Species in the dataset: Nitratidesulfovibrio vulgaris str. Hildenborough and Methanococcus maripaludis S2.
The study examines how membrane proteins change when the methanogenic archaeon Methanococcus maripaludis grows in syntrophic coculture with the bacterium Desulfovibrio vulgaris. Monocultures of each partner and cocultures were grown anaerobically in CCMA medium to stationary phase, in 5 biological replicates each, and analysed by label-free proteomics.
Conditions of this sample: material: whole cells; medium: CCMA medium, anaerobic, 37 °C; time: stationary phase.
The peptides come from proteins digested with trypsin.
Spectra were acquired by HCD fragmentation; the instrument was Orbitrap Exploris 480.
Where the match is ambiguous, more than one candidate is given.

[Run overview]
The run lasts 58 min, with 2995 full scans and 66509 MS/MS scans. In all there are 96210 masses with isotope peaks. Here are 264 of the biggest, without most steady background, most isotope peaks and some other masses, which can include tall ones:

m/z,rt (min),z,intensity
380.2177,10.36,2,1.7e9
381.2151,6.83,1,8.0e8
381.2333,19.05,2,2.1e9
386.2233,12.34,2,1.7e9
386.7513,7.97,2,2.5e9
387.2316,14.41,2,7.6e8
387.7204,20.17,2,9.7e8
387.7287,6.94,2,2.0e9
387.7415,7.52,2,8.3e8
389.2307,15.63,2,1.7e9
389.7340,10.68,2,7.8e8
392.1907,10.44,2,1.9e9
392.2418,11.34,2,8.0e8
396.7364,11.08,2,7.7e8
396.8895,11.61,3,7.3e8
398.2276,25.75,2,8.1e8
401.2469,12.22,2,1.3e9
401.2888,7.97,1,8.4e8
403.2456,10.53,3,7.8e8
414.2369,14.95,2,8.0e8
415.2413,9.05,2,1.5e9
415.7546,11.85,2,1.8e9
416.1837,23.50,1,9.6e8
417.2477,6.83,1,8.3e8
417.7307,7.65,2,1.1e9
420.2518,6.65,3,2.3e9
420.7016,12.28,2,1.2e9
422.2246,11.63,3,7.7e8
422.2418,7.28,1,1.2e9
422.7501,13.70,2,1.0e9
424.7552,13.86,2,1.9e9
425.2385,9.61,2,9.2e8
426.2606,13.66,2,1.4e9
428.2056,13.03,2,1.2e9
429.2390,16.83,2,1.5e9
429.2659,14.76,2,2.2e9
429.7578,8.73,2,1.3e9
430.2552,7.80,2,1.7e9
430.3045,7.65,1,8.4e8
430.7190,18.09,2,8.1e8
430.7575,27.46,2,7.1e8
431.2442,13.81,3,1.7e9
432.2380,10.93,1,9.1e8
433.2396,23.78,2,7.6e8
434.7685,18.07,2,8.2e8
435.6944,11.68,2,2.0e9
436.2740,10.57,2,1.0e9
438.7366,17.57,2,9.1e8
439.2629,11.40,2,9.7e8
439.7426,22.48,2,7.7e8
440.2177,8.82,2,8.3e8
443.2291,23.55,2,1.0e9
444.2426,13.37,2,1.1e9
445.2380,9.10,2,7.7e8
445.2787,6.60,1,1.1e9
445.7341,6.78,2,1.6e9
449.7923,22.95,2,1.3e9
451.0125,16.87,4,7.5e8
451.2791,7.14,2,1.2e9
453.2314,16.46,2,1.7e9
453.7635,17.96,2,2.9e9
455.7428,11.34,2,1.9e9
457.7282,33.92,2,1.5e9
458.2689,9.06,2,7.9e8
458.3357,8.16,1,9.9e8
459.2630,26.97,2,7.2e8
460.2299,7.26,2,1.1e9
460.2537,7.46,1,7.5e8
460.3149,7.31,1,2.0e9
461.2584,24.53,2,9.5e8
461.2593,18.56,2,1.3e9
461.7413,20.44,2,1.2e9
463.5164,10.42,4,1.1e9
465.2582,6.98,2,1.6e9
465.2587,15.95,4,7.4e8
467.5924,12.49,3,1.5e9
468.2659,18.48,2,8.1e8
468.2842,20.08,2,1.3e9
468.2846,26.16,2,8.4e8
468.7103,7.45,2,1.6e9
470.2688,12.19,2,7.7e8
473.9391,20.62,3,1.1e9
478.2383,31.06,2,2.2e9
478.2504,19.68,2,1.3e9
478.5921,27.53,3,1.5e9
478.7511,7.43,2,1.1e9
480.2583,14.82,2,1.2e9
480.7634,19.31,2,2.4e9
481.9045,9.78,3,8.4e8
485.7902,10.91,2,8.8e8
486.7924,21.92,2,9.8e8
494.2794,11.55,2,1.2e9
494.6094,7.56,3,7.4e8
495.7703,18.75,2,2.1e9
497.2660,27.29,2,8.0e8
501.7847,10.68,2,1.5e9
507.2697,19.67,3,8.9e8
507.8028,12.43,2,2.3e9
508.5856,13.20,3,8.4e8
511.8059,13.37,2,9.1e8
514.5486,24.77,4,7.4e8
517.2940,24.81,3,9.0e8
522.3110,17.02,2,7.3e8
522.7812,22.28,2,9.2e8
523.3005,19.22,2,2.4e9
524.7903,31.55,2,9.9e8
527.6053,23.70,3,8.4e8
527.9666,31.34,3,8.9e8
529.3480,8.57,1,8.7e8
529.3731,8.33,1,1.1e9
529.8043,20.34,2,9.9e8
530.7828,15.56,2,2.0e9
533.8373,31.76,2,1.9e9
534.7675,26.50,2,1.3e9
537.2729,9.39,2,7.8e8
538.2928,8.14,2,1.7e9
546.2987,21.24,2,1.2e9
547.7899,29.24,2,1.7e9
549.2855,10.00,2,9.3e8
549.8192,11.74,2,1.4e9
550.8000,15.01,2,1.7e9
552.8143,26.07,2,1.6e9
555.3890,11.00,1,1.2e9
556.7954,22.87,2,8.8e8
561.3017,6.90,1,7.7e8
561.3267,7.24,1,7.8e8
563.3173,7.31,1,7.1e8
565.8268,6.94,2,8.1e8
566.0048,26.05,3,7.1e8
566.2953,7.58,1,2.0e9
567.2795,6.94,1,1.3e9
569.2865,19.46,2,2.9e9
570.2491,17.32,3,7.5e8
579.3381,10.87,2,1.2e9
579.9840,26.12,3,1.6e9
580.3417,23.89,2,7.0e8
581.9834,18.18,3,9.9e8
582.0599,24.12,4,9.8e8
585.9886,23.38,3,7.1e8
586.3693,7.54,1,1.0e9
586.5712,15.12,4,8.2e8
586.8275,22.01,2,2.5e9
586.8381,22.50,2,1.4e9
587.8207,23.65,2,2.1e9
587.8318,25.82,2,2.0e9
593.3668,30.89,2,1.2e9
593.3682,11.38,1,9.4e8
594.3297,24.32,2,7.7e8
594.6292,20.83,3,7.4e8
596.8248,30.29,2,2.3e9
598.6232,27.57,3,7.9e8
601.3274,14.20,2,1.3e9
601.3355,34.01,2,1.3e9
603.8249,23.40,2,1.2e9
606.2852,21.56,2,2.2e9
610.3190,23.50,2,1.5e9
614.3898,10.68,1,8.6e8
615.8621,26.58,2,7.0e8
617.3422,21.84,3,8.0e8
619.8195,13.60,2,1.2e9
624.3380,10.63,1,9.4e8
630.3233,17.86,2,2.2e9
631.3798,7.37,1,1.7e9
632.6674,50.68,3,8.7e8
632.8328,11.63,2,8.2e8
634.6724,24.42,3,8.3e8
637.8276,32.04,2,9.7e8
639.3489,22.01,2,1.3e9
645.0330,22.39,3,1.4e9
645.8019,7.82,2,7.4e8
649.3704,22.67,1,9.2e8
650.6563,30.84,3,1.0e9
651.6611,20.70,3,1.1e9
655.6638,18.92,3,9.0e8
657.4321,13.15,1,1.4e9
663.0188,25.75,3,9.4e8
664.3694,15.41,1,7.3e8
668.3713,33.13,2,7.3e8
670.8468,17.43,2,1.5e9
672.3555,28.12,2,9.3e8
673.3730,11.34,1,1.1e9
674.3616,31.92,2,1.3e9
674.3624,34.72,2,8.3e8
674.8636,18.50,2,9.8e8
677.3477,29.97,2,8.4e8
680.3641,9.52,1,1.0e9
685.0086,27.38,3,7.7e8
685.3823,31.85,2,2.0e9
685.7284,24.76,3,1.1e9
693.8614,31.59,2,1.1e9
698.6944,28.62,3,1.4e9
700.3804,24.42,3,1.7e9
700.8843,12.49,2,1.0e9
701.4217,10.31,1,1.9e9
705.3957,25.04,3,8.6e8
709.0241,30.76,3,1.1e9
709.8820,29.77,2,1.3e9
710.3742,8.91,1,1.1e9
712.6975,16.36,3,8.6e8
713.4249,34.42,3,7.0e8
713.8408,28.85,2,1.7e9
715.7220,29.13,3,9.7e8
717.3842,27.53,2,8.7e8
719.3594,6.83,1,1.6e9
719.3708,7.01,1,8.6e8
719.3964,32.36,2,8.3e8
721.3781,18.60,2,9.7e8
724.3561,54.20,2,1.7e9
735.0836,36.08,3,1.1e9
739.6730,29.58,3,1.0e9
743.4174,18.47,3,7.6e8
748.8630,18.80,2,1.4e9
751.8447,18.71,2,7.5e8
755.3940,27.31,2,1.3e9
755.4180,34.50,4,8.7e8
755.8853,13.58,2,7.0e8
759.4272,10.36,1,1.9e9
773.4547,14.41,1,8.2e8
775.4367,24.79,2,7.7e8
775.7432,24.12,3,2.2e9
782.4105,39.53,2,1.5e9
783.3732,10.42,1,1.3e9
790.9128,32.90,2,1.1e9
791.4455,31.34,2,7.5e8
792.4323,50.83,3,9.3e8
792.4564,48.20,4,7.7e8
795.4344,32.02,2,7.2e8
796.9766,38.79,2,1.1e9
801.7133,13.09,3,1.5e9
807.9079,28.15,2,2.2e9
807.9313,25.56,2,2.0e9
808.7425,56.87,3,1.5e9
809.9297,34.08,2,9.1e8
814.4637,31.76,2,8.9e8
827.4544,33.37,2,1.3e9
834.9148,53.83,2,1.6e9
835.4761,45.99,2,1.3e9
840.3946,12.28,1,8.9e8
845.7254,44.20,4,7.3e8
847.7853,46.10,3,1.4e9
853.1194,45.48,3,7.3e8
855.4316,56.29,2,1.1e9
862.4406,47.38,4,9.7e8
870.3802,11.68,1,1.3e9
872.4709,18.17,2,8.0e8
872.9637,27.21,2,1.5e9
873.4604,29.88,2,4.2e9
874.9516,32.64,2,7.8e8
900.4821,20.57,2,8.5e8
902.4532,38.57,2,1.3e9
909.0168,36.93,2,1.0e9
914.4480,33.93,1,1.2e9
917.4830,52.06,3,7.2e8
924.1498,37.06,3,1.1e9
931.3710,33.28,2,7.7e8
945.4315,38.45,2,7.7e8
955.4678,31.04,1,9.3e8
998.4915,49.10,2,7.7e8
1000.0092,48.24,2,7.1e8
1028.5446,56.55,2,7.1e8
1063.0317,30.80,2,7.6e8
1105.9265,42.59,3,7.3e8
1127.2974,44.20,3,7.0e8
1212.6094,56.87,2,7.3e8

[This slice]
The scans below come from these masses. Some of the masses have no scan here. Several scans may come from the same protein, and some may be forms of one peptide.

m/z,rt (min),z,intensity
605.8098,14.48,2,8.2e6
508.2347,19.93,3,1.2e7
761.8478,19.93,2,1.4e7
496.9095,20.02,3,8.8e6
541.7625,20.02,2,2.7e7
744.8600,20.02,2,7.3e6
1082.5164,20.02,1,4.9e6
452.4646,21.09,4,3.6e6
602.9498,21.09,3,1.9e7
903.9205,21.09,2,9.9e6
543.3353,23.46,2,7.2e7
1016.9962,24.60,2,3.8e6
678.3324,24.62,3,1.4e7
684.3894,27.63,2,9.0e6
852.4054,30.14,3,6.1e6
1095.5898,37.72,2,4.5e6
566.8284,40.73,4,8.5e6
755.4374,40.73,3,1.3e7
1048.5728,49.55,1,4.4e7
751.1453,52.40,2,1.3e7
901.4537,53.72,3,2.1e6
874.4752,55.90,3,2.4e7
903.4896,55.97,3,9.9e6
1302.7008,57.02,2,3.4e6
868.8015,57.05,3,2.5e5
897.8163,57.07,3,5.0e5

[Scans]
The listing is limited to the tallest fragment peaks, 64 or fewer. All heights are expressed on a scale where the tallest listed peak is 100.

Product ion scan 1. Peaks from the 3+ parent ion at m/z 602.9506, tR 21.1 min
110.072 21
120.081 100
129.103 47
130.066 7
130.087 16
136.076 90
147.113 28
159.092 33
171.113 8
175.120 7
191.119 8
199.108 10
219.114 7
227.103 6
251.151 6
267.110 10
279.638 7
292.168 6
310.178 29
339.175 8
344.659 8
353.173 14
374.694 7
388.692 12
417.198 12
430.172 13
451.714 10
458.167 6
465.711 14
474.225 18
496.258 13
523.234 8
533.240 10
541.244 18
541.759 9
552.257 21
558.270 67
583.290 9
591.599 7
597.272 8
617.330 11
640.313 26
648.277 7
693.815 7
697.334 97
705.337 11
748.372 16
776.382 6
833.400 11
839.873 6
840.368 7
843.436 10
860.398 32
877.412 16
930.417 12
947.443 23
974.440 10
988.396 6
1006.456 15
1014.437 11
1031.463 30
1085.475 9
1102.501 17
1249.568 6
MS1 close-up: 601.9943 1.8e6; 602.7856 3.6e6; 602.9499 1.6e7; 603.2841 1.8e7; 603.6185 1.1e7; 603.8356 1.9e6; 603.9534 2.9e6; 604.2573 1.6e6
Ions assigned: {"immonium H": 110.072, "immonium F": 120.081, "y1-H2O": 129.103, "y1-NH3": 130.087, "immonium Y": 136.076, "y1": 147.113, "immonium W": 159.092, "int(FA-CO)": 191.119, "int(FA)": 219.114, "int(EH)": 267.110, "b4^2": 279.638, "b2": 292.168, "y2": 310.178, "b5-NH3^2": 344.659, "b5^2": 353.173, "b6^2": 388.692, "b7^2": 417.198, "int(YEH)": 430.172, "b8-NH3^2": 465.711, "b8^2": 474.225, "y3": 496.258, "b4-NH3": 541.244, "b4": 558.270, "y4": 583.290, "parent-NH3^3": 597.272, "y5": 640.313, "y12^2": 693.815, "y6": 697.334, "b5": 705.337, "b6": 776.382, "b7": 833.400, "y14^2": 839.873, "y14^2 iso1": 840.368, "y7": 860.398, "b8-NH3": 930.417, "b8": 947.443, "y8": 974.440, "y9-NH3": 1014.437, "y9": 1031.463, "y10-NH3": 1085.475, "y10": 1102.501, "y11": 1249.568}
ID: KYEHFAGNYGGSWYK
Match probability: 0.99
Protein: Hydroxylamine reductase (hcp, Q6LZA9, Methanococcus maripaludis)

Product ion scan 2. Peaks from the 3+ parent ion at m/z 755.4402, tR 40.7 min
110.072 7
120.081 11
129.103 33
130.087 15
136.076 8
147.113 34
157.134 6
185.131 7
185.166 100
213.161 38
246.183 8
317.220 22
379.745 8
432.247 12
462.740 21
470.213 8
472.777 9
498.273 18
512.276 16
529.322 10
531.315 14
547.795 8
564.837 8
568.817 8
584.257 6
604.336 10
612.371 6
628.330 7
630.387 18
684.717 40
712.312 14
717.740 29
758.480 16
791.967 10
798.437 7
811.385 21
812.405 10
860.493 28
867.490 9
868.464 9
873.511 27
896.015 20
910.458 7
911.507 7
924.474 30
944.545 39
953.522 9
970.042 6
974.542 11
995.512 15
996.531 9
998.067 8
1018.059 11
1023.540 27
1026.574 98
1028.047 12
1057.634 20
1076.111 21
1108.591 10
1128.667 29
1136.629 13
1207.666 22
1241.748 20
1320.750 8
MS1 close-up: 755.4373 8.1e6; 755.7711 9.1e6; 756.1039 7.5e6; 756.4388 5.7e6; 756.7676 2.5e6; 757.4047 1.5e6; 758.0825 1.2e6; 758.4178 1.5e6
Ions assigned: {"immonium H": 110.072, "immonium F": 120.081, "y1-H2O": 129.103, "y1-NH3": 130.087, "y1": 147.113, "int(LA-CO)": 157.134, "int(LA)": 185.131, "a2": 185.166, "b2": 213.161, "y2": 246.183, "y3": 317.220, "y7^2": 379.745, "y4": 432.247, "b9^2": 462.740, "y9^2": 472.777, "b10^2": 512.276, "y10^2": 529.322, "y5": 531.315, "y11^2": 564.837, "b11^2": 568.817, "b12^2": 604.336, "y6-H2O": 612.371, "y6": 630.387, "y20^3": 684.717, "y21^3": 717.740, "y7": 758.480, "y15^2": 791.967, "y16^2": 860.493, "b17^2": 867.490, "y8": 873.511, "y17^2": 896.015, "b9": 924.474, "y9": 944.545, "b19^2": 974.542, "y19^2": 998.067, "y20-NH3^2": 1018.059, "b10": 1023.540, "y20^2": 1026.574, "y10": 1057.634, "y21^2": 1076.111, "y11": 1128.667, "b11": 1136.629, "b12": 1207.666, "y12": 1241.748, "b13": 1320.750}
ID: IVGGFAHNQVLALADKVVDAVK
Match probability: 0.90
Protein: Hydroxylamine reductase (hcp, Q6LZA9, Methanococcus maripaludis)

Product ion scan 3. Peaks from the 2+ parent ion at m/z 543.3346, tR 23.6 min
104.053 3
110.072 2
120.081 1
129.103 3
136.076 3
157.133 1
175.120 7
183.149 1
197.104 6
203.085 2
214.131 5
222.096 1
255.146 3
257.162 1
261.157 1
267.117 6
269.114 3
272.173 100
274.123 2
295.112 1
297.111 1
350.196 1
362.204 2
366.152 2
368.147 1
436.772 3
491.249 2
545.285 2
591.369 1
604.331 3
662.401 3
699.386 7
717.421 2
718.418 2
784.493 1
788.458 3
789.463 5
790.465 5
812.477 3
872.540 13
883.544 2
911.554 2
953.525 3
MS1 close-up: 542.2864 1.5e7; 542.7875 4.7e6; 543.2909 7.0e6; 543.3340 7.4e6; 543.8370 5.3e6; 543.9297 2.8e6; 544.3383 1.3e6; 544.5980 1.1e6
Ions assigned: {"immonium F": 120.081, "y1": 175.120, "b2-NH3": 197.104, "b2": 214.131, "y2-NH3": 257.162, "b7^2": 350.196, "y8^2": 436.772, "y5": 591.369, "y6": 662.401, "b7": 699.386, "b8": 812.477, "y8": 872.540, "b9": 911.554}
ID: GRPLAGFIVR
Match probability: 0.99
Protein: Orotate phosphoribosyltransferase (pyrE, Q727B2, Nitratidesulfovibrio vulgaris)
Likely co-fragmented peptide: MYAIIETGGK [z=2] - y3 261.157, b2 295.112, y4 362.204, b3 366.152, y5 491.249, y6 604.331, y7 717.421, y8 788.458

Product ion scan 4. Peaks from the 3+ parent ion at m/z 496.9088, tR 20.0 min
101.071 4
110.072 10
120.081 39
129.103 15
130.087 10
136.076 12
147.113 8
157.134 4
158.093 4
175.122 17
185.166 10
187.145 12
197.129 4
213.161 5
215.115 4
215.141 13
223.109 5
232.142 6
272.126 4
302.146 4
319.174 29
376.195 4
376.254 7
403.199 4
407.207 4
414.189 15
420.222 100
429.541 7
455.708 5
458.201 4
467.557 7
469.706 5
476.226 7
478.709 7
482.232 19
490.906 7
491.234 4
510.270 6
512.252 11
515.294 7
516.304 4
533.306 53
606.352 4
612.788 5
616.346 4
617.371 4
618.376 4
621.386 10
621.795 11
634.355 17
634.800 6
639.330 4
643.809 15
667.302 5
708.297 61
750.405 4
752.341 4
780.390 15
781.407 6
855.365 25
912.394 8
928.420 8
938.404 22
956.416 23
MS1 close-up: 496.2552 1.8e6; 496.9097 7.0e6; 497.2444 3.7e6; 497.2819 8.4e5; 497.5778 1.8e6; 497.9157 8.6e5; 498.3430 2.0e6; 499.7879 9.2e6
Ions assigned: {"immonium F": 120.081, "immonium Y": 136.076, "y1-NH3": 158.093, "y1": 175.122, "int(TL-CO)": 187.145, "int(TL-H2O)": 197.129, "y2-NH3": 215.115, "int(TL)": 215.141, "a2": 223.109, "y2": 232.142, "y3-NH3": 302.146, "y3": 319.174, "y4-NH3": 403.199, "b3": 407.207, "y4": 420.222, "int(REGD)": 458.201, "b8-H2O^2": 469.706, "b8^2": 478.709, "parent-H2O^3": 490.906, "parent-NH3^3": 491.234, "y5-H2O": 515.294, "y5": 533.306, "y6-H2O": 616.346, "y6": 634.355, "b6": 708.297, "b7": 855.365, "a8": 928.420, "b8-H2O": 938.404, "b8": 956.416}
ID: SYREGDFTLTSGR
Match probability: 0.99
Protein: Orotate phosphoribosyltransferase (pyrE, Q727B2, Nitratidesulfovibrio vulgaris)

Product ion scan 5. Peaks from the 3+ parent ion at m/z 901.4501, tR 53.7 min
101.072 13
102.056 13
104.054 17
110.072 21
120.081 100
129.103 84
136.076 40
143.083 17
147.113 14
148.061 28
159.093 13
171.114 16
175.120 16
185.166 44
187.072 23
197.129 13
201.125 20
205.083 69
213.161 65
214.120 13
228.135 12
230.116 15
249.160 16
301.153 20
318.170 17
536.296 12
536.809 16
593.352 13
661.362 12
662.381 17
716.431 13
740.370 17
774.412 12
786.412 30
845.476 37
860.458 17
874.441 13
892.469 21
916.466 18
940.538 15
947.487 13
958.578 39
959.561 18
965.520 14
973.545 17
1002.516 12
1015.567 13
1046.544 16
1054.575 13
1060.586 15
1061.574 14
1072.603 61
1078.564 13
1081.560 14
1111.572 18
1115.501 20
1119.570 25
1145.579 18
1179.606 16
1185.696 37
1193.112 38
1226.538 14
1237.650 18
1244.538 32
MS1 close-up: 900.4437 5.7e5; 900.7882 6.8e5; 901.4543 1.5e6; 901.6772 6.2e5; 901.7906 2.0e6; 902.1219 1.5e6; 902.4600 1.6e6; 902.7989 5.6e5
Ions assigned: {"immonium E": 102.056, "immonium M": 104.054, "immonium F": 120.081, "y1": 148.061, "int(LG)": 171.114, "a2": 185.166, "y2-H2O": 187.072, "int(IS)": 201.125, "y2": 205.083, "b2": 213.161, "int(LGG)": 228.135, "y3": 318.170, "int(KM[+15.9949]FL)": 536.296, "b10^2": 536.809, "b11^2": 593.352, "b6": 716.431, "y6": 740.370, "b7": 845.476, "b17^2": 916.466, "b8-H2O": 940.538, "b8": 958.578, "b9": 1015.567, "b10-H2O": 1054.575, "b10": 1072.603, "y9": 1115.501, "b20^2": 1119.570, "b11": 1185.696, "b21^2": 1193.112, "y10-H2O": 1226.538, "y10": 1244.538}
ID: VLIDKFELGGISSVEEDMKM[+15.9949]FLGE
Match probability: 0.95
Protein: Hydroxylamine reductase (hcp, Q6LZA9, Methanococcus maripaludis)

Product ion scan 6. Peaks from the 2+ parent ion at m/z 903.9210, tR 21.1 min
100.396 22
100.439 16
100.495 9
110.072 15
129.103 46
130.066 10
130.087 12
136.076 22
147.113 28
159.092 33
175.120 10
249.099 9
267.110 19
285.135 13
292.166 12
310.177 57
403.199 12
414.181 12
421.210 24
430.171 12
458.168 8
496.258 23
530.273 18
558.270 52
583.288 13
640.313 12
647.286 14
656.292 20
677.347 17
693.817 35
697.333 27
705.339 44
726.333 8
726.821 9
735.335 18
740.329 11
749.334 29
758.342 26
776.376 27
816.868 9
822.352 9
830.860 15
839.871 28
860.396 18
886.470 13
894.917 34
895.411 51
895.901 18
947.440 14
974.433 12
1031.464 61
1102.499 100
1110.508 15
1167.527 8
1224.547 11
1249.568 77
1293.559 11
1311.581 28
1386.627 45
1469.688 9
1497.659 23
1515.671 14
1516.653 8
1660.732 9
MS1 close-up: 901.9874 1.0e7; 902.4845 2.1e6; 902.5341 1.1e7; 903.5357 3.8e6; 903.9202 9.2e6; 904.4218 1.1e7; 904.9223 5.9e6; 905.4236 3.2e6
The same neutral mass as scan 1, at another charge and at about the same time. Recurring here: scan 1's y6, y7, y8, y9, y10, y11, y12^2 and y14^2.
Ions assigned: {"immonium H": 110.072, "y1-H2O": 129.103, "y1-NH3": 130.087, "immonium Y": 136.076, "y1": 147.113, "immonium W": 159.092, "int(EH-H2O)": 249.099, "int(EH)": 267.110, "int(HF)": 285.135, "b2": 292.166, "y2": 310.177, "b3-H2O": 403.199, "int(EHF)": 414.181, "b3": 421.210, "int(YEH)": 430.171, "y3": 496.258, "a4": 530.273, "b4": 558.270, "y4": 583.288, "y5": 640.313, "b12-H2O^2": 647.286, "b12^2": 656.292, "a5": 677.347, "y12^2": 693.817, "y6": 697.333, "b5": 705.339, "b13-H2O^2": 740.329, "b13^2": 749.334, "y13^2": 758.342, "b6": 776.376, "b14-NH3^2": 822.352, "b14^2": 830.860, "y14^2": 839.871, "y7": 860.396, "parent-H2O^2": 894.917, "parent-NH3^2": 895.411, "b8": 947.440, "y8": 974.433, "y9": 1031.464, "y10": 1102.499, "b9": 1110.508, "b10": 1167.527, "b11": 1224.547, "y11": 1249.568, "b12-H2O": 1293.559, "b12": 1311.581, "y12": 1386.627, "b13": 1497.659, "y13": 1515.671, "b14": 1660.732}
ID: KYEHFAGNYGGSWYK
Match probability: 0.99
Protein: Hydroxylamine reductase (hcp, Q6LZA9, Methanococcus maripaludis)

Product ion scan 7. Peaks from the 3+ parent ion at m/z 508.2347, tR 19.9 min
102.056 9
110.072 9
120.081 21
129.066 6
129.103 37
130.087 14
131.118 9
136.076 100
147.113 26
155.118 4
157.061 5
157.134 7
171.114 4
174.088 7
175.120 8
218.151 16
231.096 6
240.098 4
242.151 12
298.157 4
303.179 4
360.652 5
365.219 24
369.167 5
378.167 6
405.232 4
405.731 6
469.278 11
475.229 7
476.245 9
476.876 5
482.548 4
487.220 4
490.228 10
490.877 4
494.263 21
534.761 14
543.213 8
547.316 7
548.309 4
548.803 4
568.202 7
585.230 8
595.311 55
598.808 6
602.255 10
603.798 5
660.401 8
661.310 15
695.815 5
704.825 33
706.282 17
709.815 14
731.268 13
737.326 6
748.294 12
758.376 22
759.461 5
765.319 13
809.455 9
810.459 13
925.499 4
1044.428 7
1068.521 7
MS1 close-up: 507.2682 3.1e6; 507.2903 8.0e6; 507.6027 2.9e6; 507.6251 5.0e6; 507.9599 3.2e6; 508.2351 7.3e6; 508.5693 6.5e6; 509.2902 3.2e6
Ions assigned: {"immonium E": 102.056, "immonium F": 120.081, "y1-H2O": 129.103, "y1-NH3": 130.087, "immonium Y": 136.076, "y1": 147.113, "a2": 174.088, "y2": 218.151, "int(TE)": 231.096, "y5^2": 298.157, "y3": 365.219, "int(TEF)": 378.167, "y4": 494.263, "b5-NH3": 585.230, "y5": 595.311, "b5": 602.255, "y9^2": 603.798, "y10^2": 661.310, "y11-H2O^2": 695.815, "y11^2": 704.825, "a6": 737.326, "b6-NH3": 748.294, "y6": 758.376, "b6": 765.319}
ID: NSDREYYTEFAK
Match probability: 0.99
Protein: Hydroxylamine reductase (hcp, Q6LZA9, Methanococcus maripaludis)

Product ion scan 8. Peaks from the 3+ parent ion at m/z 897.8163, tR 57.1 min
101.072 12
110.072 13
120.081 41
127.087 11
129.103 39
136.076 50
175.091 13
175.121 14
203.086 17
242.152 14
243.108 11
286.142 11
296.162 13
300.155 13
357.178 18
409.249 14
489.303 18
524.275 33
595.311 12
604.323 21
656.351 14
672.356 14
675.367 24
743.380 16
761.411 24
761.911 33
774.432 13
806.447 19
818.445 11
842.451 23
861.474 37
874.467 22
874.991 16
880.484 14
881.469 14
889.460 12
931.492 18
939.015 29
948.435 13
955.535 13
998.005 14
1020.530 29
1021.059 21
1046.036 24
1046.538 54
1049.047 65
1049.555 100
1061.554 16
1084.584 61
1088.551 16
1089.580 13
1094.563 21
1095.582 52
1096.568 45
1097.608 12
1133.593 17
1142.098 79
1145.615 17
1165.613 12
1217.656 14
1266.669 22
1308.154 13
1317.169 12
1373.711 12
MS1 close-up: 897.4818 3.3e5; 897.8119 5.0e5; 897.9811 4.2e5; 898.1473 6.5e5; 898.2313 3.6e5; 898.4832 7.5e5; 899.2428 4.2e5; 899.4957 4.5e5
Ions assigned: {"immonium Q": 101.072, "immonium F": 120.081, "immonium Y": 136.076, "int(VAA)": 242.152, "b3": 296.162, "int(LDA)": 300.155, "int(LDAG)": 357.178, "b4": 409.249, "b5": 524.275, "b6": 595.311, "y14^2": 761.411, "y14^2 iso1": 761.911, "y9": 931.492, "y17^2": 939.015, "y18^2": 1020.530, "y19^2": 1049.047, "y19^2 iso1": 1049.555, "y20^2": 1084.584, "y21-NH3^2": 1133.593, "y21^2": 1142.098}
ID: [-17.0265]-QAILDAGYELISVFTRDELVAAARS
Match probability: 0.90
Protein: Orotate phosphoribosyltransferase (pyrE, Q727B2, Nitratidesulfovibrio vulgaris)
Likely co-fragmented peptide: AMLQDIAVLTGGQVVSEDMGIKLENISVADLGTAK [z=4] - b2 203.086, y5 489.303, b7 743.380, b8 842.451, y9 861.474, b9 955.535

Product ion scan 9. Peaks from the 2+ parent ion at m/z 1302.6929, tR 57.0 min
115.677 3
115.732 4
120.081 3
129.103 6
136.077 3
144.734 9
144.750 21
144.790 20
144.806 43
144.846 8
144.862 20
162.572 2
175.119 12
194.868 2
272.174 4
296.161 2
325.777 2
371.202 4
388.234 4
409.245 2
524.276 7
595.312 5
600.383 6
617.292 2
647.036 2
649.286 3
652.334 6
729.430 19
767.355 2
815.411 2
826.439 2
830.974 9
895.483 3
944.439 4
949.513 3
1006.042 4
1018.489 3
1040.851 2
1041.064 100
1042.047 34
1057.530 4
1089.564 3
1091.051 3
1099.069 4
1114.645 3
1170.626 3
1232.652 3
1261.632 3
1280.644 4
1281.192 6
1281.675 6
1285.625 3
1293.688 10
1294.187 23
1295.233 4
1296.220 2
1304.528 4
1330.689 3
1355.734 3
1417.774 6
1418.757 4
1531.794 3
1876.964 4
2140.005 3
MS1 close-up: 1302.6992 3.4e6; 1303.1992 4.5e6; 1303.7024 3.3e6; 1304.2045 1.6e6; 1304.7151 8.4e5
Relative to scan 8, this peptide measures about 87.06 Da lighter. Recurring here: scan 8's b3, b4, b5 and b6. Shifted by that mass, divided by the ion's charge: that scan's y17^2 to 895.483 (y16^2 here), y20^2 to 1041.064 (y19^2 here).
Ions assigned: {"immonium F": 120.081, "immonium Y": 136.077, "y1": 175.119, "b3": 296.161, "y4-NH3": 371.202, "y4": 388.234, "b4": 409.245, "b5": 524.276, "b6": 595.312, "y6": 600.383, "b7": 652.334, "y7": 729.430, "b8": 815.411, "y8-H2O": 826.439, "y15^2": 830.974, "y16^2": 895.483, "b9": 944.439, "y19^2": 1041.064, "b10": 1057.530, "y20-H2O^2": 1089.564, "b11": 1170.626, "parent-H2O^2": 1293.688, "parent-NH3^2": 1294.187, "y12-NH3": 1330.689, "y13-NH3": 1417.774}
ID: [-17.0265]-QAILDAGYELISVFTRDELVAAAR
Match probability: 0.99
Protein: Orotate phosphoribosyltransferase (pyrE, Q727B2, Nitratidesulfovibrio vulgaris)

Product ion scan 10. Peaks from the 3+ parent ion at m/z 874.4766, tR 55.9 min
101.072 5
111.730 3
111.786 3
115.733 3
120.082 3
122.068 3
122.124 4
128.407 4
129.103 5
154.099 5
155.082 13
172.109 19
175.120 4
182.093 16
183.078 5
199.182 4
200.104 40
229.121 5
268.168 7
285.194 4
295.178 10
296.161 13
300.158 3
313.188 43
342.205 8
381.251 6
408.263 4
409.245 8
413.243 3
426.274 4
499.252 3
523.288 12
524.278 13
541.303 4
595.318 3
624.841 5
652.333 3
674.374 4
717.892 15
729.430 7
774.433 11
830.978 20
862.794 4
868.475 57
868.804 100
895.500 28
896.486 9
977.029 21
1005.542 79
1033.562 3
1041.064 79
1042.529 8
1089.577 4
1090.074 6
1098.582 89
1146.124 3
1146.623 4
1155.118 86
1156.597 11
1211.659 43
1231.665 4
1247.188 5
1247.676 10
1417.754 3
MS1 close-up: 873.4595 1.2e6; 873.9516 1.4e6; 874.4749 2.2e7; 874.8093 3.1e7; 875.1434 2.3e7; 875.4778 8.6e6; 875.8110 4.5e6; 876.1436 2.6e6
Compared with scan 9, this peptide measures about 17.04 Da heavier. The peaks in common include that scan's y1, y7, y15^2, y16^2 and y19^2. Shifted by that mass: that scan's b3 to 313.188, b4 to 426.274, b5 to 541.303.
Ions assigned: {"a1": 101.072, "immonium F": 120.082, "a2": 172.109, "y1": 175.120, "b2-H2O": 182.093, "b2-NH3": 183.078, "b2": 200.104, "int(LD)": 229.121, "a3": 285.194, "b3-H2O": 295.178, "b3-NH3": 296.161, "int(LDA)": 300.158, "b3": 313.188, "int(ILD)": 342.205, "b4-H2O": 408.263, "b4-NH3": 409.245, "int(AILD)": 413.243, "b4": 426.274, "b5-H2O": 523.288, "b5-NH3": 524.278, "b5": 541.303, "b6-NH3": 595.318, "y11^2": 624.841, "b7-NH3": 652.333, "y12^2": 674.374, "y13^2": 717.892, "y7": 729.430, "y14^2": 774.433, "y15^2": 830.978, "parent-H2O^3": 868.475, "parent-NH3^3": 868.804, "y16^2": 895.500, "y17^2": 977.029, "y18^2": 1005.542, "y19^2": 1041.064, "y20-H2O^2": 1089.577, "y20-H2O^2 iso1": 1090.074, "y20^2": 1098.582, "y21^2": 1155.118, "y22^2": 1211.659, "y23^2": 1247.188, "y13-NH3": 1417.754}
ID: QAILDAGYELISVFTRDELVAAAR
Match probability: 0.99
Protein: Orotate phosphoribosyltransferase (pyrE, Q727B2, Nitratidesulfovibrio vulgaris)

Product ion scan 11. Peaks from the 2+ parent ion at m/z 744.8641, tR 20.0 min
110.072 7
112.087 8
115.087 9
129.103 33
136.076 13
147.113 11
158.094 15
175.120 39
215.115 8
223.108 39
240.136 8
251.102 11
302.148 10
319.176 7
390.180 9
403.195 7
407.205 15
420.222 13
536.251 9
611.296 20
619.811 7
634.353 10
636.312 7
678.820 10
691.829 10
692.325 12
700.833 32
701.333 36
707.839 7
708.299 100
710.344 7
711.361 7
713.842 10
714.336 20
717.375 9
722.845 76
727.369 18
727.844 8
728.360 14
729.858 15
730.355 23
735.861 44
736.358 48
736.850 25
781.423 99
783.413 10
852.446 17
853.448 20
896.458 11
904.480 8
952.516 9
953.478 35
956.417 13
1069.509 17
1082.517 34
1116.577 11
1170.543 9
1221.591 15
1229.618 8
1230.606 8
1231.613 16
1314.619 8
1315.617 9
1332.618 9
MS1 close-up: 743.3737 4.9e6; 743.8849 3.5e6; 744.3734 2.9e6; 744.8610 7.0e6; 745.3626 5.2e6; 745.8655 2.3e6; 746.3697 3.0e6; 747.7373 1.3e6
Same neutral mass as scan 4, at another charge and at about the same time. Shared peaks include that scan's b3, b6, b8, y1, y3, y4 and y6.
Ions assigned: {"immonium R-NH3": 112.087, "immonium Y": 136.076, "y1-NH3": 158.094, "y1": 175.120, "y2-NH3": 215.115, "a2": 223.108, "b2": 251.102, "y3-NH3": 302.148, "y3": 319.176, "b3-NH3": 390.180, "y4-NH3": 403.195, "b3": 407.205, "y4": 420.222, "b4": 536.251, "y11-NH3^2": 611.296, "y11^2": 619.811, "y6": 634.353, "y12-H2O^2": 692.325, "y12^2": 701.333, "b6": 708.299, "parent-H2O^2": 735.861, "parent-NH3^2": 736.358, "y7": 781.423, "y8": 896.458, "y9": 953.478, "b8": 956.417, "b9": 1069.509, "y10": 1082.517, "b10": 1170.543, "y11-NH3": 1221.591, "b12": 1314.619, "b12 iso1": 1315.617}
ID: SYREGDFTLTSGR
Match probability: 0.99
Protein: Orotate phosphoribosyltransferase (pyrE, Q727B2, Nitratidesulfovibrio vulgaris)

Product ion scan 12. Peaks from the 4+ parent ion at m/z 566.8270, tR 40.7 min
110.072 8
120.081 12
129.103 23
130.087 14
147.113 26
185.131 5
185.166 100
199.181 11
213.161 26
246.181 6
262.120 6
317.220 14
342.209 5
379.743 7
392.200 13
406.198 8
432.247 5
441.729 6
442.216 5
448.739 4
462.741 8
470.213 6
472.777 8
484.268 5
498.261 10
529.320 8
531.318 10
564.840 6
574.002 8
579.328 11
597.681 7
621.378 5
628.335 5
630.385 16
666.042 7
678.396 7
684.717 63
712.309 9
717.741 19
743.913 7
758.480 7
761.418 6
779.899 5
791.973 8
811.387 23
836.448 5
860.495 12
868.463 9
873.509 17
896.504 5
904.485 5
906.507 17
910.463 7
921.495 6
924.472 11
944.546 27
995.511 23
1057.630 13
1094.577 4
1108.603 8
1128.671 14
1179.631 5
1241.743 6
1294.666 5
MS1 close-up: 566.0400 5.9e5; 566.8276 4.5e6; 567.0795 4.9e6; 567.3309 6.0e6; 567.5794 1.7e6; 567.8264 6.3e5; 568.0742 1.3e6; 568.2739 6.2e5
Same neutral mass as scan 2, in a different charge state and at about the same time. Shared peaks include scan 2's y10^2, y11, y11^2, y12, y15^2, y16^2, y20^3 and y21^3.
Ions assigned: {"immonium H": 110.072, "immonium F": 120.081, "y1-H2O": 129.103, "y1-NH3": 130.087, "y1": 147.113, "int(LA)": 185.131, "a2": 185.166, "b2": 213.161, "y2": 246.181, "int(GGF)": 262.120, "y3": 317.220, "y7^2": 379.743, "y4": 432.247, "b9^2": 462.741, "int(FAHN)": 470.213, "y9^2": 472.777, "y10^2": 529.320, "y5": 531.318, "y11^2": 564.840, "y16^3": 574.002, "y17^3": 597.681, "y12^2": 621.378, "y6": 630.385, "y20^3": 684.717, "y21^3": 717.741, "y7": 758.480, "y15^2": 791.973, "y16^2": 860.495, "y8": 873.509, "b9": 924.472, "y9": 944.546, "y10": 1057.630, "y11": 1128.671, "y12": 1241.743}
ID: IVGGFAHNQVLALADKVVDAVK
Match probability: 0.99
Protein: Hydroxylamine reductase (hcp, Q6LZA9, Methanococcus maripaludis)

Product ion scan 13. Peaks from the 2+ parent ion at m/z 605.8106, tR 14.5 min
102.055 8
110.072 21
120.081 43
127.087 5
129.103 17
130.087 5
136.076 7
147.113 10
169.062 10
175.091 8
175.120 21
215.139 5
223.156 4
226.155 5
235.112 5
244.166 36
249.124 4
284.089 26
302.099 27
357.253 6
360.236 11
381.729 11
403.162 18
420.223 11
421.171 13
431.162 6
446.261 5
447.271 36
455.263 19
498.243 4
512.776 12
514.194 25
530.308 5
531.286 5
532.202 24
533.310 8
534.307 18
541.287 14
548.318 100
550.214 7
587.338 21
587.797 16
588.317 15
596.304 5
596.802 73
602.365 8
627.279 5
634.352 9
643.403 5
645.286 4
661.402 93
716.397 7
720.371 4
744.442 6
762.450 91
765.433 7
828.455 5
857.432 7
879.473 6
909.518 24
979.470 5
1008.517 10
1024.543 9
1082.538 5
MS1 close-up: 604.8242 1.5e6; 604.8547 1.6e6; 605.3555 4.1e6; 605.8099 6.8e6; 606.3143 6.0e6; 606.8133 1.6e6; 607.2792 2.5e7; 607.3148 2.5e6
Ions assigned: {"a1": 102.055, "immonium F": 120.081, "y1-H2O": 129.103, "y1-NH3": 130.087, "y1": 147.113, "b2-H2O": 169.062, "int(TL)": 215.139, "int(FT)": 249.124, "b3-H2O": 284.089, "b3": 302.099, "y3": 360.236, "y7^2": 381.729, "int(GDFT)": 421.171, "b4-H2O": 431.162, "y8-H2O^2": 446.261, "y4": 447.271, "y8^2": 455.263, "y9^2": 512.776, "y5-H2O": 530.308, "y5-NH3": 531.286, "b5-H2O": 532.202, "y10^2": 541.287, "y5": 548.318, "b5": 550.214, "parent-H2O^2": 596.802, "b6-H2O": 645.286, "y6": 661.402, "y7-H2O": 744.442, "y7": 762.450, "y8": 909.518, "y9": 1024.543}
ID: EGDFTLTSGRK
Match probability: 0.99
Protein: Orotate phosphoribosyltransferase (pyrE, Q727B2, Nitratidesulfovibrio vulgaris)

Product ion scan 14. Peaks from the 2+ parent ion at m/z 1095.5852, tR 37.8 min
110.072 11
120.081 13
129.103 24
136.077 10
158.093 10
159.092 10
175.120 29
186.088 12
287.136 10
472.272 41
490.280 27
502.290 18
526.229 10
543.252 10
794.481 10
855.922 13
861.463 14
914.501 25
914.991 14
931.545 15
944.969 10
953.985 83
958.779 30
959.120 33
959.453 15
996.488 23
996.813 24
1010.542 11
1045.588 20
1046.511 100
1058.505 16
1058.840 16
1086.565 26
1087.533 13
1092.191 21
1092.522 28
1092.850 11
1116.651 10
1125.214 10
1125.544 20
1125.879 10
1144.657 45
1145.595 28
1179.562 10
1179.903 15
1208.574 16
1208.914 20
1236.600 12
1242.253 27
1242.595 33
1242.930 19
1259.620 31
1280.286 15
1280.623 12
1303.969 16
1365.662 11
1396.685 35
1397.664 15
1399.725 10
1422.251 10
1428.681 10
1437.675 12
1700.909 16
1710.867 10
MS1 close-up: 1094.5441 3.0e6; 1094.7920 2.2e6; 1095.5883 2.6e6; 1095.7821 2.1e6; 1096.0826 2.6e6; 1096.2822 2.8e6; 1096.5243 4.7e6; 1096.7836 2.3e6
Ions assigned: none made
ID: unknown

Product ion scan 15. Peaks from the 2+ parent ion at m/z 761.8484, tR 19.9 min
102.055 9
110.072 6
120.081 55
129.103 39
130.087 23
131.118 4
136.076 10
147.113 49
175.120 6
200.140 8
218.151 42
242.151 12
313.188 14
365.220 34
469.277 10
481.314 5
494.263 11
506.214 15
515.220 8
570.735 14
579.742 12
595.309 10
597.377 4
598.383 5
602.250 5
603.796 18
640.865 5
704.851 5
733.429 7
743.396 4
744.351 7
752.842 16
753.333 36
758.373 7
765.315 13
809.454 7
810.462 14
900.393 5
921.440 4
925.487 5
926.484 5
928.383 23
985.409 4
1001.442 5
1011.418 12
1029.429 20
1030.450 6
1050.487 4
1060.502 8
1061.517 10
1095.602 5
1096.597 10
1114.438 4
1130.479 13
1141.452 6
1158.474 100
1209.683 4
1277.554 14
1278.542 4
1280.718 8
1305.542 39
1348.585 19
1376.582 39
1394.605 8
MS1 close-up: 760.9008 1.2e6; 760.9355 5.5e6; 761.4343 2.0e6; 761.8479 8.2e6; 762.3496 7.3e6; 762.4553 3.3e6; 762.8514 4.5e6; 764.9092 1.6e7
Same neutral mass as scan 7, in a different charge state and at about the same time. Shared peaks include that scan's b6, y1, y2, y3, y4, y5, y6 and y9^2.
Ions assigned: {"immonium E": 102.055, "immonium F": 120.081, "y1-H2O": 129.103, "y1-NH3": 130.087, "immonium Y": 136.076, "y1": 147.113, "y2-H2O": 200.140, "y2": 218.151, "y3": 365.220, "y4": 494.263, "b8-H2O^2": 506.214, "b8^2": 515.220, "b9-H2O^2": 570.735, "b9^2": 579.742, "y5": 595.309, "b5": 602.250, "y9^2": 603.796, "parent-H2O^2": 752.842, "parent-NH3^2": 753.333, "y6": 758.373, "b6": 765.315, "a7": 900.393, "y7": 921.440, "b7": 928.383, "a8": 1001.442, "b8-H2O": 1011.418, "b8": 1029.429, "y8": 1050.487, "a9": 1130.479, "b9-NH3": 1141.452, "b9": 1158.474, "a10": 1277.554, "b10": 1305.542, "a11": 1348.585, "b11": 1376.582}
ID: NSDREYYTEFAK
Match probability: 0.99
Protein: Hydroxylamine reductase (hcp, Q6LZA9, Methanococcus maripaludis)
Likely co-fragmented peptide: LQALGLDPDKPPQK [z=2] - b2 242.151, b3 313.188, y4 469.277, y5 597.377, y7 809.454

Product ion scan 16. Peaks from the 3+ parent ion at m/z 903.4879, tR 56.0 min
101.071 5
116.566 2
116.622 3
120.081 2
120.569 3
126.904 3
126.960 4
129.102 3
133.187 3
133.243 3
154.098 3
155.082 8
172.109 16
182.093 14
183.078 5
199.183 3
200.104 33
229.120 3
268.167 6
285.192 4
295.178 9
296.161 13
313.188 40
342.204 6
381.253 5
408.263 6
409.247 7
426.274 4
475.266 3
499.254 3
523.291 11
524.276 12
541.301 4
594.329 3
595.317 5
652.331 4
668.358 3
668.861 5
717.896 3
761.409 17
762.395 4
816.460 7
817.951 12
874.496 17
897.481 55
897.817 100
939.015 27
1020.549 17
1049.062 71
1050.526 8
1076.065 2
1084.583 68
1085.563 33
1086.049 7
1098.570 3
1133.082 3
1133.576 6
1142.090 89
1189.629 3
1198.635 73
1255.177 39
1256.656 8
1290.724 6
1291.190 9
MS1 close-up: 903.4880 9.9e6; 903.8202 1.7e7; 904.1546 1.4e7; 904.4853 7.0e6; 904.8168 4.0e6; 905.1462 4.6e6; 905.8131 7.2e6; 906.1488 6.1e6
Compared with scan 8, the neutral mass is about 17.01 Da heavier. Recurring here: scan 8's y14^2, y17^2, y18^2, y19^2, y20^2 and y21^2. Moved by the same mass: that scan's b4 to 426.274, b5 to 541.301.
Ions assigned: {"a1": 101.071, "immonium F": 120.081, "a2": 172.109, "b2-H2O": 182.093, "b2-NH3": 183.078, "b2": 200.104, "int(LD)": 229.120, "a3": 285.192, "b3-H2O": 295.178, "b3-NH3": 296.161, "b3": 313.188, "int(ILD)": 342.204, "b4-H2O": 408.263, "b4-NH3": 409.247, "b4": 426.274, "y5": 475.266, "b5-H2O": 523.291, "b5-NH3": 524.276, "b5": 541.301, "b6-H2O": 594.329, "b6-NH3": 595.317, "b7-NH3": 652.331, "y12^2": 668.358, "y12^2 iso1": 668.861, "y13^2": 717.896, "y14^2": 761.409, "y8": 816.460, "y15^2": 817.951, "y16^2": 874.496, "parent-H2O^3": 897.481, "parent-NH3^3": 897.817, "y17^2": 939.015, "y18^2": 1020.549, "y19^2": 1049.062, "y20-NH3^2": 1076.065, "y20^2": 1084.583, "y21-H2O^2": 1133.082, "y21-NH3^2": 1133.576, "y21^2": 1142.090, "y22-H2O^2": 1189.629, "y22^2": 1198.635, "y23^2": 1255.177, "b12-H2O": 1256.656}
ID: QAILDAGYELISVFTRDELVAAARS
Match probability: 0.99
Protein: Orotate phosphoribosyltransferase (pyrE, Q727B2, Nitratidesulfovibrio vulgaris)

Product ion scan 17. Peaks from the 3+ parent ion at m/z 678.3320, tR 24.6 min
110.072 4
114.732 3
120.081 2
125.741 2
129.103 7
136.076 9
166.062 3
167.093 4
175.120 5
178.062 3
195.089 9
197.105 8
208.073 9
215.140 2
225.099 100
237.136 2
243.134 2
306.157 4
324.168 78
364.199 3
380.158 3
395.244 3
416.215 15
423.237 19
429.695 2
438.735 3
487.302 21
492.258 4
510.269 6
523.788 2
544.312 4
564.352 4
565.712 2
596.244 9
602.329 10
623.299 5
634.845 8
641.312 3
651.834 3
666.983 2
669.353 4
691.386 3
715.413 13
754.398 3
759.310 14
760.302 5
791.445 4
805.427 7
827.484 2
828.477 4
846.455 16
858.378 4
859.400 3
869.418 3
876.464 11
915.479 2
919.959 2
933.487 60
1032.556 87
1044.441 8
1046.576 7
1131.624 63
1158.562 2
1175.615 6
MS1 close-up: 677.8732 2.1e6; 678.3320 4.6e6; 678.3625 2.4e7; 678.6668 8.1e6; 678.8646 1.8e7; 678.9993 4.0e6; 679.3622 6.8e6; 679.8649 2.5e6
Ions assigned: {"immonium H": 110.072, "immonium F": 120.081, "y1-H2O": 129.103, "immonium Y": 136.076, "a2": 167.093, "b2": 195.089, "b7^2": 380.158, "y4": 416.215, "b8^2": 429.695, "y8^2": 438.735, "y10^2": 523.788, "y5": 544.312, "b6": 596.244, "y6": 691.386, "b7": 759.310, "y7": 805.427, "b8": 858.378, "y8": 876.464, "y17^2": 919.959, "b10": 1044.441, "y10": 1046.576, "y11": 1175.615}
ID: GHGTDQYVEGLANFKPGDK
Match probability: 0.99
Protein: Orotate phosphoribosyltransferase (pyrE, Q727B2, Nitratidesulfovibrio vulgaris)

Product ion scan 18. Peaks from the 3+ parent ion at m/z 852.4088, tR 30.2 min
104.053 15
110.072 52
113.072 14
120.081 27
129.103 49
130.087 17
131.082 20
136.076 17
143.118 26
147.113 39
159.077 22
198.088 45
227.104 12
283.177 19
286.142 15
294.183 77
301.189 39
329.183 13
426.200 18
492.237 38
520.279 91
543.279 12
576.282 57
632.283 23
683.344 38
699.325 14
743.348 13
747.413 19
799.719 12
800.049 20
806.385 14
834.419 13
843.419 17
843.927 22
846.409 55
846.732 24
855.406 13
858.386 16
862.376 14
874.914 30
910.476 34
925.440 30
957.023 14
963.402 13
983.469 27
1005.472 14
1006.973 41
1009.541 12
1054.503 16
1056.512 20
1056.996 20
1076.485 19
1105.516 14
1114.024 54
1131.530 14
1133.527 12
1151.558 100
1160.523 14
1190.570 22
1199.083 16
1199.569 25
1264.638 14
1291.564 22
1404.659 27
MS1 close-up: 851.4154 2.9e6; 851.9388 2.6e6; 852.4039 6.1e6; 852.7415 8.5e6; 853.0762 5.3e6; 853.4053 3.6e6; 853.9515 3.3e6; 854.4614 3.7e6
Ions assigned: {"immonium M": 104.053, "immonium H": 110.072, "immonium F": 120.081, "y1-H2O": 129.103, "y1-NH3": 130.087, "a2": 131.082, "immonium Y": 136.076, "y1": 147.113, "b2": 159.077, "b3-H2O": 198.088, "int(PE)": 227.104, "int(GID)": 286.142, "y2": 294.183, "a4": 301.189, "b4": 329.183, "b5-H2O": 426.200, "y7^2": 492.237, "y4": 520.279, "b6": 543.279, "y9^2": 576.282, "int(PAHYY)": 632.283, "y5": 683.344, "y20^3": 799.719, "y20^3 iso1": 800.049, "y13^2": 806.385, "y6": 846.409, "parent-NH3^3": 846.732, "b16^2": 855.406, "y14^2": 874.914, "y15^2": 925.440, "y7": 983.469, "y16^2": 1006.973, "y8": 1054.503, "y17^2": 1056.512, "y18-NH3^2": 1105.516, "y18^2": 1114.024, "b20^2": 1131.530, "y9": 1151.558, "b11": 1160.523, "y20-NH3^2": 1190.570, "y20^2": 1199.083, "y10": 1264.638, "b12": 1291.564, "b13": 1404.659}
ID: GTGIDVYTHSEMLPAHYYPEFK
Match probability: 0.99
Protein: Hydroxylamine reductase (hcp, Q6LZA9, Methanococcus maripaludis)

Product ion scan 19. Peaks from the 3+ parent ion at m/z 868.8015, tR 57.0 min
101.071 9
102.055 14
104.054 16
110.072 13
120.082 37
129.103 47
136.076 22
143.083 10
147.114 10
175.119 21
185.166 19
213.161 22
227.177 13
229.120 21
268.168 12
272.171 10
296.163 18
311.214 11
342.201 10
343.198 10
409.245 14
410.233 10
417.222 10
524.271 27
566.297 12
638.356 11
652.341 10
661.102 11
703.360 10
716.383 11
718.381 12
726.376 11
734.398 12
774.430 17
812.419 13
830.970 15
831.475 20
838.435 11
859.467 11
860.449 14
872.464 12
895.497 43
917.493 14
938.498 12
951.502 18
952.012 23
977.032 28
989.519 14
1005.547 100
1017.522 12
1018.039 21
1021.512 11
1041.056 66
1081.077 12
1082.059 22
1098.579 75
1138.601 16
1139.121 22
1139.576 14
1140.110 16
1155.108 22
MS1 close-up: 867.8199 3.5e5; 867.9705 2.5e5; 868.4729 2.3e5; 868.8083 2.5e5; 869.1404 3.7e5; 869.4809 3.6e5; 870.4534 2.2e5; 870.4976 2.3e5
Same neutral mass as scan 9, in a different charge state and at about the same time. The peaks in common include that scan's b3, b4, b5, b7, y1, y15^2, y16^2 and y19^2.
Ions assigned: {"immonium Q": 101.071, "immonium E": 102.055, "immonium F": 120.082, "immonium Y": 136.076, "int(AA)": 143.083, "y1": 175.119, "int(LV-CO)": 185.166, "int(LV)": 213.161, "int(IL)": 227.177, "int(LD)": 229.120, "a3": 268.168, "b3": 296.163, "int(ILD)": 342.201, "b4": 409.245, "b5": 524.271, "b7": 652.341, "y14^2": 774.430, "y15^2": 830.970, "y15^2 iso1": 831.475, "b16-NH3^2": 872.464, "y16^2": 895.497, "y17^2": 977.032, "y18^2": 1005.547, "y19^2": 1041.056, "y20^2": 1098.579, "y21^2": 1155.108}
ID: [-17.0265]-QAILDAGYELISVFTRDELVAAAR
Match probability: 0.90
Protein: Orotate phosphoribosyltransferase (pyrE, Q727B2, Nitratidesulfovibrio vulgaris)

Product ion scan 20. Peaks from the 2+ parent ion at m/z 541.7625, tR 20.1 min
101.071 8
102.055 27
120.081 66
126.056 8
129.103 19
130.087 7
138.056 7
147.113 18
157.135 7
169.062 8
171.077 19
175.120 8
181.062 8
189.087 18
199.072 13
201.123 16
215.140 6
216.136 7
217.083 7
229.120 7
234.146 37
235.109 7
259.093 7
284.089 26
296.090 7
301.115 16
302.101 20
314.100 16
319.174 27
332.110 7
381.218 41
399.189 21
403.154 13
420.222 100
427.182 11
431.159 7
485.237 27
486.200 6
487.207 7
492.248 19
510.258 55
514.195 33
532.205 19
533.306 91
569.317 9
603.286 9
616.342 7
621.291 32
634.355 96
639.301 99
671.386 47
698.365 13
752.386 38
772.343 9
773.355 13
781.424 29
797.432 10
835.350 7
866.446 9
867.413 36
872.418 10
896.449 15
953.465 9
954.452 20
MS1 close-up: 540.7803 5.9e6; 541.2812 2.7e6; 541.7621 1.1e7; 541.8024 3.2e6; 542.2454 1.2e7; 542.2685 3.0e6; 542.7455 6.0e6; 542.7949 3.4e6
Relative to scan 13, the neutral mass is about 128.10 Da lighter. The peaks in common include scan 13's b3. Moved by the same mass: scan 13's y4 to 319.174 (y3 here), y5 to 420.222 (y4 here), y6 to 533.306 (y5 here), y7 to 634.355 (y6 here), y8 to 781.424 (y7 here).
Ions assigned: {"a1": 102.055, "immonium F": 120.081, "b2-H2O": 169.062, "y1": 175.120, "b3-H2O": 284.089, "b3": 302.101, "y3": 319.174, "y4": 420.222, "b4-H2O": 431.159, "b5-H2O": 532.205, "y5": 533.306, "y6-H2O": 616.342, "y6": 634.355, "y7": 781.424, "y8": 896.449, "y9": 953.465}
ID: EGDFTLTSGR
Match probability: 0.99
Protein: Orotate phosphoribosyltransferase (pyrE, Q727B2, Nitratidesulfovibrio vulgaris)

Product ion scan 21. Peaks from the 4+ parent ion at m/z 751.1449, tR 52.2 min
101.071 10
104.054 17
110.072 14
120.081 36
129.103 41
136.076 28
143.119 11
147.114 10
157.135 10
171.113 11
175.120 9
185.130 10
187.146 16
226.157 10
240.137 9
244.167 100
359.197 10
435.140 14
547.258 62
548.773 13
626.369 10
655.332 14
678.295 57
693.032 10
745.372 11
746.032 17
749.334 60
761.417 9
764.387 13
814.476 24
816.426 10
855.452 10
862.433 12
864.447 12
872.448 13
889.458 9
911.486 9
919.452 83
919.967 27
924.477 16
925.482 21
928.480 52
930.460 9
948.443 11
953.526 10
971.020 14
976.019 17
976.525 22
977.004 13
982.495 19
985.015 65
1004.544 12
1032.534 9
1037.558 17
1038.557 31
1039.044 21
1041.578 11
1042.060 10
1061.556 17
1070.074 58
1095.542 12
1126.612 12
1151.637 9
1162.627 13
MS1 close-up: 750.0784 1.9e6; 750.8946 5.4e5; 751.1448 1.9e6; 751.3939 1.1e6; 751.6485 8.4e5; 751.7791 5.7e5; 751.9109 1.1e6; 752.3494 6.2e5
Ions assigned: none made
ID: none found

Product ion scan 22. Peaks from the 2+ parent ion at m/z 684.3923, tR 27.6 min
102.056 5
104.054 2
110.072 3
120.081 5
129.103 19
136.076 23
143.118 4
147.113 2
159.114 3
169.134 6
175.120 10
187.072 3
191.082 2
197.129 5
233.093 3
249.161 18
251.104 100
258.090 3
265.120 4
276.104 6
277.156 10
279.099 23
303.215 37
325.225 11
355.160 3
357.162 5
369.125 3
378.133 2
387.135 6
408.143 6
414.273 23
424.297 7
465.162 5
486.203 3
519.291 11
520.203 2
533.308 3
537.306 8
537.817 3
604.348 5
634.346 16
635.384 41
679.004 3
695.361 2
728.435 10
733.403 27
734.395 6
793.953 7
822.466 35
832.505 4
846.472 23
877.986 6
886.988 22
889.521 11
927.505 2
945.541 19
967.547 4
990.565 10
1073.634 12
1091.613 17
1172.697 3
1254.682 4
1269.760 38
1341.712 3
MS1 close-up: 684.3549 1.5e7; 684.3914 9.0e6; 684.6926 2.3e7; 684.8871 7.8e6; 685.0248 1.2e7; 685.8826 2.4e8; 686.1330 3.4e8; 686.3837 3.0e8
Ions assigned: {"y1-H2O": 129.103, "immonium Y": 136.076, "y1": 147.113, "a2": 249.161, "b2": 277.156, "y4": 414.273, "y11-H2O^2": 537.306, "y8": 832.505, "y9": 889.521, "y10": 990.565, "y11": 1091.613, "y12": 1254.682}
ID: IYTTGVVGYPGLK
Match probability: 0.45
Also possible: IYTTGVVGYPGIK (prob. 0.45)
The I/L forms fit the peaks equally well.
Protein: Hydroxylamine reductase (hcp, Q6LZA9, Methanococcus maripaludis)

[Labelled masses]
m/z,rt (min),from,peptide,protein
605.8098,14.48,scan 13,EGDFTLTSGRK,pyrE
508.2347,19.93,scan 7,NSDREYYTEFAK,hcp
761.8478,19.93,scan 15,NSDREYYTEFAK,hcp
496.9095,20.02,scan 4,SYREGDFTLTSGR,pyrE
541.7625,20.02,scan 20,EGDFTLTSGR,pyrE
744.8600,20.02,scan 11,SYREGDFTLTSGR,pyrE
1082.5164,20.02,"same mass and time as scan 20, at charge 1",EGDFTLTSGR,pyrE
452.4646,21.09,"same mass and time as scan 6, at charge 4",KYEHFAGNYGGSWYK,hcp
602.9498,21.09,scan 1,KYEHFAGNYGGSWYK,hcp
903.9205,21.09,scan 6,KYEHFAGNYGGSWYK,hcp
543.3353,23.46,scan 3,GRPLAGFIVR,pyrE
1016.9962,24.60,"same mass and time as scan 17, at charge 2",GHGTDQYVEGLANFKPGDK,pyrE
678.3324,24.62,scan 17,GHGTDQYVEGLANFKPGDK,pyrE
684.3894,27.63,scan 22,IYTTGVVGYPGLK (I or L uncertain),hcp
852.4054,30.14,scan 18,GTGIDVYTHSEMLPAHYYPEFK,hcp
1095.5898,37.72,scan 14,unknown,-
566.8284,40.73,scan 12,IVGGFAHNQVLALADKVVDAVK,hcp
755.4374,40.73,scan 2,IVGGFAHNQVLALADKVVDAVK,hcp
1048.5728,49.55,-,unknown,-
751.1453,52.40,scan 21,unknown,-
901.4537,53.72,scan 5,VLIDKFELGGISSVEEDMKM[+15.9949]FLGE,hcp
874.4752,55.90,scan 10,QAILDAGYELISVFTRDELVAAAR,pyrE
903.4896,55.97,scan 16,QAILDAGYELISVFTRDELVAAARS,pyrE
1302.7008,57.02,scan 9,[-17.0265]-QAILDAGYELISVFTRDELVAAAR,pyrE
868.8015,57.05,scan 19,[-17.0265]-QAILDAGYELISVFTRDELVAAAR,pyrE
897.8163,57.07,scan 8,[-17.0265]-QAILDAGYELISVFTRDELVAAARS,pyrE

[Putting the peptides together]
- Scans 1, 2, 5, 6, 7, 12, 15, 18 and 22: 6 peptides of Hydroxylamine reductase (hcp, Q6LZA9, Methanococcus maripaludis). These scans cover residues 256-292, 322-334, 366-387, 404-415 and 523-546 of its 546 residues.
- Scans 3, 4, 8, 9, 10, 11, 13, 16, 17, 19 and 20: 7 peptides of Orotate phosphoribosyltransferase (pyrE, Q727B2, Nitratidesulfovibrio vulgaris). These scans cover residues 16-29, 87-96, 101-119 and 162-186 of its 186 residues.